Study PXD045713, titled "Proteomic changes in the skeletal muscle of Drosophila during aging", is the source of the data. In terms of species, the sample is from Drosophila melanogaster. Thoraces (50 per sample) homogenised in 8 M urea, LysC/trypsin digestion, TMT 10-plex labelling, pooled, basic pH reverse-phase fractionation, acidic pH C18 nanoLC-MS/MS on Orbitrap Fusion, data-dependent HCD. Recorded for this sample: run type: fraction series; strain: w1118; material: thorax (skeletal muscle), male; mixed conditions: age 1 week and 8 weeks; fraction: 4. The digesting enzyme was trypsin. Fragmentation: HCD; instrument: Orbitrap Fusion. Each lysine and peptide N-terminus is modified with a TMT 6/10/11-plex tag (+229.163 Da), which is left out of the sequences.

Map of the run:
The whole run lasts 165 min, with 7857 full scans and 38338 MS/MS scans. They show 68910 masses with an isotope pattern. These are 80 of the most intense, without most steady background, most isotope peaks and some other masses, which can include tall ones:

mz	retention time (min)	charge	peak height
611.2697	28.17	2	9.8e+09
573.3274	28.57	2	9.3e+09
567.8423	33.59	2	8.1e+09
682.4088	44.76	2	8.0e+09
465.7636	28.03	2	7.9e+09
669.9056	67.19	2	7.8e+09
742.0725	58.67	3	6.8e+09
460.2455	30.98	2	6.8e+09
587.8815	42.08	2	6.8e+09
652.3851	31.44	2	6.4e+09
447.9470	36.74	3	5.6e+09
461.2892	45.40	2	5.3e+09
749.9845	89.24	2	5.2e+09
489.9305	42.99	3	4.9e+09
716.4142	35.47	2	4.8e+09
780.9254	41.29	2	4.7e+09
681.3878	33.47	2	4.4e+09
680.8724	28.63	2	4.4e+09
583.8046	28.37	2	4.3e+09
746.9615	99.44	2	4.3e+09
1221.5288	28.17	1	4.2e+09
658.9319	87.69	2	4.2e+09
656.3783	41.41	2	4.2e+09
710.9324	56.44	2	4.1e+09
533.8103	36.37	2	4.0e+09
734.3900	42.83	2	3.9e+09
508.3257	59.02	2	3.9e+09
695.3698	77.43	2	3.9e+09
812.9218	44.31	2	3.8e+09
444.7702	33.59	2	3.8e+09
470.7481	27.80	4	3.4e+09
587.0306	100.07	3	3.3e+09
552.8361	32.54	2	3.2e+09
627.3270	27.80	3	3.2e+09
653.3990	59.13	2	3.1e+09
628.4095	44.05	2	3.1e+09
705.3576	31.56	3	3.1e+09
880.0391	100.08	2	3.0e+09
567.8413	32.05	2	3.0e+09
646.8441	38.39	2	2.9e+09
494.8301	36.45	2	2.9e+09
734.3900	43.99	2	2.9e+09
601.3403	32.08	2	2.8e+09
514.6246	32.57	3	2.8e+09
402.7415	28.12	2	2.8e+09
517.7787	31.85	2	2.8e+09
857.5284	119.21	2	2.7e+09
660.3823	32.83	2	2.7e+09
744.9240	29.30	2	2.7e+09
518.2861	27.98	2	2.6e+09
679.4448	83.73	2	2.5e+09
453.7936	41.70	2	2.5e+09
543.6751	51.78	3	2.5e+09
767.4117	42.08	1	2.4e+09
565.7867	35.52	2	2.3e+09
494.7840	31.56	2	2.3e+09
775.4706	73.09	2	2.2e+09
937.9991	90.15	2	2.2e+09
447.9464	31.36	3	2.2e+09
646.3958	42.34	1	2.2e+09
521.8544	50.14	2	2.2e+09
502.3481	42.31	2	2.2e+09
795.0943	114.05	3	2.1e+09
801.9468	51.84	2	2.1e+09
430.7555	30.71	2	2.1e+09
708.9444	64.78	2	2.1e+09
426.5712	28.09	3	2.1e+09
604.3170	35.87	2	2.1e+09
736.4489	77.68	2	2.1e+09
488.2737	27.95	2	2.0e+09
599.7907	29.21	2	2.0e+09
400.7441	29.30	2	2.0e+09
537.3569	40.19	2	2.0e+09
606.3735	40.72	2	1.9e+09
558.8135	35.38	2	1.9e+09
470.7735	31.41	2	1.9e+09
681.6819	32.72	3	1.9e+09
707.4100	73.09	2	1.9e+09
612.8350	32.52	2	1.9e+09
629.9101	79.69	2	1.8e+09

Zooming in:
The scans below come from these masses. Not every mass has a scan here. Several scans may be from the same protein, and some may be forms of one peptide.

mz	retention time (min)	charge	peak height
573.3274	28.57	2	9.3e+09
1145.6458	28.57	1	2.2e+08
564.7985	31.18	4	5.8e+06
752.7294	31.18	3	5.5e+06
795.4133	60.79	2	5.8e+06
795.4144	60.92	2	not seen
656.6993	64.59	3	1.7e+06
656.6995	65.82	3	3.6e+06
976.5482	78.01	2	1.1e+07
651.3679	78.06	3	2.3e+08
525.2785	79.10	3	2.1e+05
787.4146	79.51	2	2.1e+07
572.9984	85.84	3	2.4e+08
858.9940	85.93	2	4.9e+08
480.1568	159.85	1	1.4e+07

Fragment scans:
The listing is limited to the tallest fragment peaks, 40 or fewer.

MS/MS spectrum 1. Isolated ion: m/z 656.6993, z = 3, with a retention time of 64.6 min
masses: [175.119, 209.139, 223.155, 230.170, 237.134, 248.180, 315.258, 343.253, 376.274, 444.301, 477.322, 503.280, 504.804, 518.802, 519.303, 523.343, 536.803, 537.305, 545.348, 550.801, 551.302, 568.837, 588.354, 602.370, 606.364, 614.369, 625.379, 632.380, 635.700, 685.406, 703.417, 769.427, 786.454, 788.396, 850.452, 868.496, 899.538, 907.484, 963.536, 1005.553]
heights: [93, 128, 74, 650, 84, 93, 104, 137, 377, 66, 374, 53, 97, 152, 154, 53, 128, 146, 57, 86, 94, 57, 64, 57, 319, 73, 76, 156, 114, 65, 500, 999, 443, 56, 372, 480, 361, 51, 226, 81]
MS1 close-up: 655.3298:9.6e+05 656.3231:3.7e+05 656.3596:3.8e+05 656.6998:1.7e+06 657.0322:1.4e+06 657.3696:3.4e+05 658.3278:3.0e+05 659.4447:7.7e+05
Peptide candidates:
1) ITTSAM[+15.9949]LHVYETK, 0.99
Protein: Stretchin-Mlck, isoform R (Strn-Mlck, A1ZA73)
Annotated peaks:
y4+: 769.427
cleaved tag: 230.170
b5+: 703.417
y5+: 868.496
b6-CH4SO+: 786.454
y1+: 376.274
y2+: 477.322
b6+: 850.452
b7-CH4SO+: 899.538
y3+: 606.364
b7+: 963.536
b4+: 632.380
b1+: 343.253
HV-CO internal: 209.139
a1+: 315.258
b8++ M+1: 551.302
b8++: 550.801
HV internal: 237.134
y6+: 1005.553
b4-H2O+: 614.369
b2+: 444.301
b5-H2O+: 685.406
y3-H2O+: 588.354
b3+: 545.348
y6++: 503.280

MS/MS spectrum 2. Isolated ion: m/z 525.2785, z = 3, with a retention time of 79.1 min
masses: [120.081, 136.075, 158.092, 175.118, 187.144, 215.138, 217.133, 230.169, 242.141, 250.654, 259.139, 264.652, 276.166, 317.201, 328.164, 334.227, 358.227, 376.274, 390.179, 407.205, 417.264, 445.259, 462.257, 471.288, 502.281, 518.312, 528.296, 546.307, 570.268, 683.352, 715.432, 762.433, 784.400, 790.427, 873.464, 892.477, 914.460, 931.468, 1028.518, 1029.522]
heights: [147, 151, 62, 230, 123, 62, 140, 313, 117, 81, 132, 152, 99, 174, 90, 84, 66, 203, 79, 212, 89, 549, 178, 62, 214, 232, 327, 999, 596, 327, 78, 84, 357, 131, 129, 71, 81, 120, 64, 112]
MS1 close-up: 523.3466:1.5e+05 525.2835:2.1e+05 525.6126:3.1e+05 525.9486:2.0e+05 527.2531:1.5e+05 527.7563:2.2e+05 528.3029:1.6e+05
Peptide candidates:
1) SQTPFTLYMTR, 0.99
Protein: Stretchin-Mlck, isoform R (Strn-Mlck, A1ZA73)
Annotated peaks:
b3+: 546.307
y4+: 570.268
b2+: 445.259
y6+: 784.400
b3-H2O+: 528.296
y5+: 683.352
cleaved tag: 230.169
a3+: 518.312
y1+: 175.118
y3+: 407.205
b1+: 317.201
immonium Y: 136.075
immonium F: 120.081
y2-NH3+: 259.139
b5+: 790.427
b6-H2O+: 873.464
TL-CO internal: 187.144
y7+: 931.468
y2+: 276.166
a2+: 417.264
a5+: 762.433
y3-NH3+: 390.179
y8+: 1028.518
TL internal: 215.138
y1-NH3+: 158.092

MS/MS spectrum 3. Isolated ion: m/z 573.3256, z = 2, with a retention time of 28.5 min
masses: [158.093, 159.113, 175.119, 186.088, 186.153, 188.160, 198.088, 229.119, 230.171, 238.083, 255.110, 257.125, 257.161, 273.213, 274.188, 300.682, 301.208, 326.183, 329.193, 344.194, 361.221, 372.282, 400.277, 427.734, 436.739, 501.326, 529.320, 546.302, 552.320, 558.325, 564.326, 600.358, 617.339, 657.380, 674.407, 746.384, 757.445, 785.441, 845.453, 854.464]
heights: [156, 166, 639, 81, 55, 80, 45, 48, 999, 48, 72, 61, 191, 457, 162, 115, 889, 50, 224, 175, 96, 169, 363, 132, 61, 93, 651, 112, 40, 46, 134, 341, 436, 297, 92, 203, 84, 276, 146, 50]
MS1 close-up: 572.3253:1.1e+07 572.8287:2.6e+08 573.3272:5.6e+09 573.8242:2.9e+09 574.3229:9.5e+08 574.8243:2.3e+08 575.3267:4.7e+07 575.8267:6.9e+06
Peptide candidates:
1) AVEAGQSVR, 0.99
Protein: Stretchin-Mlck, isoform R (Strn-Mlck, A1ZA73)
Annotated peaks:
cleaved tag: 230.171
b1+: 301.208
b3+: 529.320
y1+: 175.119
a1+: 273.213
y6+: 617.339
b2+: 400.277
b4+: 600.358
b5+: 657.380
b6+: 785.441
y7+: 746.384
y2-NH3+: 257.161
y3-NH3+: 344.194
a2+: 372.282
y2+: 274.188
y1-NH3+: 158.093
y8+: 845.453
prec-H2O++: 564.326
y5+: 546.302
y3+: 361.221
a3+: 501.326
a6+: 757.445
GQ internal: 186.088
AGQ internal: 257.125
b7-H2O+: 854.464
VE internal: 229.119

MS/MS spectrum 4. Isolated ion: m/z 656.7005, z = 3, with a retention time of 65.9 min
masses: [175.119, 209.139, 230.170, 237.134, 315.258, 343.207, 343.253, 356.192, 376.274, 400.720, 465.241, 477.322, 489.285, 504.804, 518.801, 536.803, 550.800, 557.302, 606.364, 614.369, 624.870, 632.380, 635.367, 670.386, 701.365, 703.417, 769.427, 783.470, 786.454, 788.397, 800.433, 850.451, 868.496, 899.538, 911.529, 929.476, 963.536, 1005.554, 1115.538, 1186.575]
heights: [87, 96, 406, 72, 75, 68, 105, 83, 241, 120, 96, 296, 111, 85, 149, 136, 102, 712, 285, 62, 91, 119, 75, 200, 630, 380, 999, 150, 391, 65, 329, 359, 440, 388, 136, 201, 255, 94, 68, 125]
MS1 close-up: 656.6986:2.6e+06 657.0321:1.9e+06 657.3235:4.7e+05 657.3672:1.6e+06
The same precursor as scan 1. Recurring here: scan 1's b7+, b8++, y1+, y2+, y3+, y4+, y5+ and y6+.
Peptide candidates:
1) ITTSAM[+15.9949]LHVYETK, 0.99
Protein: Stretchin-Mlck, isoform R (Strn-Mlck, A1ZA73)
Annotated peaks:
y4+: 769.427
y5+: 868.496
cleaved tag: 230.170
b6-CH4SO+: 786.454
b7-CH4SO+: 899.538
b5+: 703.417
b6+: 850.451
y2+: 477.322
y3+: 606.364
b7+: 963.536
y1+: 376.274
b4+: 632.380
b1+: 343.253
b8++: 550.800
HV-CO internal: 209.139
y6+: 1005.554
a1+: 315.258
prec-CH4SO+++: 635.367
HV internal: 237.134
b4-H2O+: 614.369
Probable second peptide in the scan: TTGPDVEEGALLPSPTR, charge 3, m/z 657.02; its peaks: y1+ 175.119, b3+ 489.285, y5+ 557.302, y6+ 670.386, b5+ 701.365, y7+ 783.470, b6+ 800.433, y9+ 911.529, b7+ 929.476, b9+ 1115.538, b10+ 1186.575

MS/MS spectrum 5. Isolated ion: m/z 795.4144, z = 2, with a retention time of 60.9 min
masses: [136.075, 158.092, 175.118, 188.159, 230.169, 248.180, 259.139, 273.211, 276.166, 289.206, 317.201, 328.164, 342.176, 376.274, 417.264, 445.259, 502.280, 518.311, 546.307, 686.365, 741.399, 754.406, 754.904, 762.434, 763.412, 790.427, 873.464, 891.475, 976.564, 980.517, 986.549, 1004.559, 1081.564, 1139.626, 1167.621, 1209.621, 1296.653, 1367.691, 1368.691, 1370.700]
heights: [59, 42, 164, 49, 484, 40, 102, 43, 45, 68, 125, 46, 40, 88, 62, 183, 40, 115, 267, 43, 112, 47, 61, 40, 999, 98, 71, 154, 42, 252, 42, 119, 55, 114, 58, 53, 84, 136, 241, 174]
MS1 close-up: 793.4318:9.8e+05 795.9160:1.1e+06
Compared with scan 2, this peptide measures about 16.00 Da heavier. Shared peaks include that scan's b1+, b2+, b3+, b5+, y1+ and y2+.
Peptide candidates:
1) SQTPFTLYM[+15.9949]TR, 0.99
Protein: Stretchin-Mlck, isoform R (Strn-Mlck, A1ZA73)
Annotated peaks:
prec-CH4SO++: 763.412
cleaved tag: 230.169
b3+: 546.307
y8-CH4SO+: 980.517
b2+: 445.259
y1+: 175.118
b6+: 891.475
b1+: 317.201
b7+: 1004.559
a3+: 518.311
a8+: 1139.626
y2-NH3+: 259.139
b5+: 790.427
b9-H2O+: 1296.653
b6-H2O+: 873.464
a1+: 289.206
a2+: 417.264
immonium Y: 136.075
b8+: 1167.621
y9-CH4SO+: 1081.564
y10-CH4SO+: 1209.621
y2+: 276.166
a7+: 976.564
y1-NH3+: 158.092
b7-H2O+: 986.549
a5+: 762.434

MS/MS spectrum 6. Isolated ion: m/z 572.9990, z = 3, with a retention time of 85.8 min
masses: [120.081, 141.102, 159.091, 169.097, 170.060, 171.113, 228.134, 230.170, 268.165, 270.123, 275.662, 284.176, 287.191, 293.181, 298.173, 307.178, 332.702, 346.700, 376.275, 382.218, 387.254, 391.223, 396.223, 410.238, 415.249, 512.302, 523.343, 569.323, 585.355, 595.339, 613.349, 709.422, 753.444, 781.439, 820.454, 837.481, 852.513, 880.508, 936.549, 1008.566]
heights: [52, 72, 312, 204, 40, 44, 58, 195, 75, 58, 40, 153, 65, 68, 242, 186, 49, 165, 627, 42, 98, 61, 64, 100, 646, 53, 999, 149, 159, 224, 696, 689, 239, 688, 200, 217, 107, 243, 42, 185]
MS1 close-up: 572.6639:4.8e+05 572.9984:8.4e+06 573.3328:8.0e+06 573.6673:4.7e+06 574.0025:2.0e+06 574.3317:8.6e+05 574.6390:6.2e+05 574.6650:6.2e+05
Peptide candidates:
1) GQPTPAVQWFK, 0.99
Protein: Stretchin-Mlck, isoform R (Strn-Mlck, A1ZA73)
Annotated peaks:
y2+: 523.343
b4+: 613.349
y3+: 709.422
b6+: 781.439
b2+: 415.249
y1+: 376.275
immonium W: 159.091
b7+: 880.508
a6+: 753.444
b4-H2O+: 595.339
y4+: 837.481
PA internal: 169.097
y4-NH3+: 820.454
cleaved tag: 230.170
b8+: 1008.566
y3-NH3++: 346.700
a4+: 585.355
a7+: 852.513
a2+: 387.254
PAV internal: 268.165
PA-CO internal: 141.102
b1+: 287.191
PAVQ internal: 396.223
VQ internal: 228.134
b3+: 512.302
immonium F: 120.081
AV internal: 171.113
y5+: 936.549

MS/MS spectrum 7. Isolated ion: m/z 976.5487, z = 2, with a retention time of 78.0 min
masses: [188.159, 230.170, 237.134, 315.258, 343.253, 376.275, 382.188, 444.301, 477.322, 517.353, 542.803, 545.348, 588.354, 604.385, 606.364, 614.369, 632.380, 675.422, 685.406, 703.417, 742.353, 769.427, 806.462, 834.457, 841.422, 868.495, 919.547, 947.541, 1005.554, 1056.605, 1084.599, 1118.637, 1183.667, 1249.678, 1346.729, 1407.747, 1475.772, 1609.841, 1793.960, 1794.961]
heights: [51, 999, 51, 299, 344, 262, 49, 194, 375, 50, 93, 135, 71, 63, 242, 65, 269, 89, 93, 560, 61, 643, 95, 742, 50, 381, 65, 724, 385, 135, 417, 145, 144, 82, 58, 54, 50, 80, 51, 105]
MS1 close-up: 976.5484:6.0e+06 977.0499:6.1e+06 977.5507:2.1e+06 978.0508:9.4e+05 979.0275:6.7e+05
Against scan 1, the neutral mass is about 15.99 Da lighter. Recurring here: that scan's b4+, b5+, y1+, y2+, y3+, y4+, y5+ and y6+. Moved by the same mass, divided by the ion's charge: that scan's b6+ to 834.457, b7+ to 947.541, b8++ to 542.803.
Peptide candidates:
1) ITTSAMLHVYETK, 0.99
Protein: Stretchin-Mlck, isoform R (Strn-Mlck, A1ZA73)
Annotated peaks:
cleaved tag: 230.170
b6+: 834.457
b7+: 947.541
y4+: 769.427
b5+: 703.417
b8+: 1084.599
y6+: 1005.554
y5+: 868.495
y2+: 477.322
b1+: 343.253
a1+: 315.258
b4+: 632.380
y1+: 376.275
y3+: 606.364
b2+: 444.301
y7+: 1118.637
b9+: 1183.667
b3+: 545.348
a8+: 1056.605
a6+: 806.462
b5-H2O+: 685.406
b8++: 542.803
a5+: 675.422
y8+: 1249.678
y12+: 1609.841
y3-H2O+: 588.354
b4-H2O+: 614.369
a7+: 919.547
a4+: 604.385
b10+: 1346.729
y10+: 1407.747
HV internal: 237.134
a3+: 517.353
b11+: 1475.772
MLH internal: 382.188

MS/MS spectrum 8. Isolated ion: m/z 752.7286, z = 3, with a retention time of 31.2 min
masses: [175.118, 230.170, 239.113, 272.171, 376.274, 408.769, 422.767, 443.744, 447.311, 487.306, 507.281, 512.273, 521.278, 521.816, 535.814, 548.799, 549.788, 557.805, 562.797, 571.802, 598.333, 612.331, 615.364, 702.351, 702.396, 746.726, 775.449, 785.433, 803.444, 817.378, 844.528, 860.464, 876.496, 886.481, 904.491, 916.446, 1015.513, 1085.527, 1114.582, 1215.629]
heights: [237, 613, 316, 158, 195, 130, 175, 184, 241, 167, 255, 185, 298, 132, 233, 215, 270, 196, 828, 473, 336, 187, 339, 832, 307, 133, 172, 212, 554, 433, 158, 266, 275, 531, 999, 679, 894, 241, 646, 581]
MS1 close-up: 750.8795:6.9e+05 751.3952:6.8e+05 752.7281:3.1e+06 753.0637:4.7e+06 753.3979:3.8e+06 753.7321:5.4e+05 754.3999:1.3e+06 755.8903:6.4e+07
Peptide candidates:
1) LGSQSTTHTVVVDTTHTSR, 0.99
Protein: Stretchin-Mlck, isoform R (Strn-Mlck, A1ZA73)
Annotated peaks:
b7+: 904.491
y9+: 1015.513
y6+: 702.351
b9-H2O++: 562.797
y8+: 916.446
y10+: 1114.582
cleaved tag: 230.170
y11+: 1215.629
b6+: 803.444
b7-H2O+: 886.481
b9++: 571.802
y7+: 817.378
b4+: 615.364
b4-NH3+: 598.333
TH internal: 239.113
b5+: 702.396
b8++: 521.278
a7+: 876.496
y1+: 175.118
b6-H2O+: 785.433
b10-H2O++: 612.331
b8-H2O++: 512.273
a6+: 775.449
b3+: 487.306
prec-H2O+++: 746.726

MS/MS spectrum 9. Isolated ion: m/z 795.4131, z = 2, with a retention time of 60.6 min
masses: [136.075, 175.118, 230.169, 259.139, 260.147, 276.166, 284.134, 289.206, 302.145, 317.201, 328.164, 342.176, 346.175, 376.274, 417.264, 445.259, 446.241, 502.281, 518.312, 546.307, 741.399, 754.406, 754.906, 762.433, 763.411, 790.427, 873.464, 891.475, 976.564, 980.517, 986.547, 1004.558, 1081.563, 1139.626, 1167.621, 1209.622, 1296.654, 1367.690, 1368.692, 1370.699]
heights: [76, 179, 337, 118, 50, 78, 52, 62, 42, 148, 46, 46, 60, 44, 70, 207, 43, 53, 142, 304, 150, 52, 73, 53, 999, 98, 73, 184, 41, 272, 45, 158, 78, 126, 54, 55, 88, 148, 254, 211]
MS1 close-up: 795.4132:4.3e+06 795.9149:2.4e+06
Same precursor as scan 5 and at about the same time. The peaks in common include scan 5's b2+, b3+, b5+, b6+, b7+, b8+, y1+ and y2+.
Peptide candidates:
1) SQTPFTLYM[+15.9949]TR, 0.99
Protein: Stretchin-Mlck, isoform R (Strn-Mlck, A1ZA73)
Annotated peaks:
prec-CH4SO++: 763.411
cleaved tag: 230.169
b3+: 546.307
y8-CH4SO+: 980.517
b2+: 445.259
b6+: 891.475
y1+: 175.118
b7+: 1004.558
b1+: 317.201
a3+: 518.312
a8+: 1139.626
y2-NH3+: 259.139
b5+: 790.427
b9-H2O+: 1296.654
y9-CH4SO+: 1081.563
y2+: 276.166
immonium Y: 136.075
b6-H2O+: 873.464
a2+: 417.264
a1+: 289.206
TPF internal: 346.175
y10-CH4SO+: 1209.622
b8+: 1167.621
a5+: 762.433
TPF-H2O internal: 328.164
b7-H2O+: 986.547
a7+: 976.564

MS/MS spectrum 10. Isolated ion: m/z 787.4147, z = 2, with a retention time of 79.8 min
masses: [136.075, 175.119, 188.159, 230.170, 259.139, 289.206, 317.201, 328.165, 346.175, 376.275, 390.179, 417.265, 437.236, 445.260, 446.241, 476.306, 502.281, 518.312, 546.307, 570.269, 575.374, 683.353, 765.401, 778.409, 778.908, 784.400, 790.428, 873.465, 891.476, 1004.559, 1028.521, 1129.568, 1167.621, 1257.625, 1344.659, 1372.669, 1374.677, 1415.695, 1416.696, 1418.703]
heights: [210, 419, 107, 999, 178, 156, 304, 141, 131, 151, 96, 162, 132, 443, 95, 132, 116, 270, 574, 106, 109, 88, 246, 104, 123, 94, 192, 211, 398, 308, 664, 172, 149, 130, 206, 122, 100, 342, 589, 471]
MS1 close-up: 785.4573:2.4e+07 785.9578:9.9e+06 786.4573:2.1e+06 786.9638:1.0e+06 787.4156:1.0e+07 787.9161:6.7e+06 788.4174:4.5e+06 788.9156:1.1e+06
Same neutral mass as scan 2, at another charge. Shared peaks include scan 2's b2+, b3+, b5+, y1+, y4+, y5+, y6+ and y8+.
Peptide candidates:
1) SQTPFTLYMTR, 0.99
Protein: Stretchin-Mlck, isoform R (Strn-Mlck, A1ZA73)
Annotated peaks:
cleaved tag: 230.170
y8+: 1028.521
b3+: 546.307
b2+: 445.260
y1+: 175.119
b6+: 891.476
b7+: 1004.559
b1+: 317.201
a3+: 518.312
b6-H2O+: 873.465
immonium Y: 136.075
b5+: 790.428
y2-NH3+: 259.139
y9+: 1129.568
a2+: 417.265
a1+: 289.206
b8+: 1167.621
TPF-H2O internal: 328.165
TPF internal: 346.175
y10+: 1257.625
prec-NH3++: 778.908
y4+: 570.269
prec-H2O++: 778.409
y3-NH3+: 390.179
y6+: 784.400
y5+: 683.353

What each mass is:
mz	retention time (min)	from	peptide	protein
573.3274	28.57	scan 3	AVEAGQSVR	Strn-Mlck
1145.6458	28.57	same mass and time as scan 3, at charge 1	AVEAGQSVR	Strn-Mlck
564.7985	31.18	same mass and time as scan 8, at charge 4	LGSQSTTHTVVVDTTHTSR	Strn-Mlck
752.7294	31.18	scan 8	LGSQSTTHTVVVDTTHTSR	Strn-Mlck
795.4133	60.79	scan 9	SQTPFTLYM[+15.9949]TR	Strn-Mlck
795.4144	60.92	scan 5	SQTPFTLYM[+15.9949]TR	Strn-Mlck
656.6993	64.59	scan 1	ITTSAM[+15.9949]LHVYETK	Strn-Mlck
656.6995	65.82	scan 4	ITTSAM[+15.9949]LHVYETK	Strn-Mlck
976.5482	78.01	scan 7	ITTSAMLHVYETK	Strn-Mlck
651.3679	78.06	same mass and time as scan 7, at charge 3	ITTSAMLHVYETK	Strn-Mlck
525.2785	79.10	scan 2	SQTPFTLYMTR	Strn-Mlck
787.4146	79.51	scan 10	SQTPFTLYMTR	Strn-Mlck
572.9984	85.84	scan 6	GQPTPAVQWFK	Strn-Mlck
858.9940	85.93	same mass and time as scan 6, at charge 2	GQPTPAVQWFK	Strn-Mlck
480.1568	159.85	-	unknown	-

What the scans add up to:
- Scans 1, 2, 3, 4, 5, 6, 7, 8, 9 and 10: 5 peptides of Stretchin-Mlck, isoform R (Strn-Mlck, A1ZA73). These scans cover residues 56-66, 466-474, 894-912, 1049-1061 and 1093-1103 of its 1918 residues.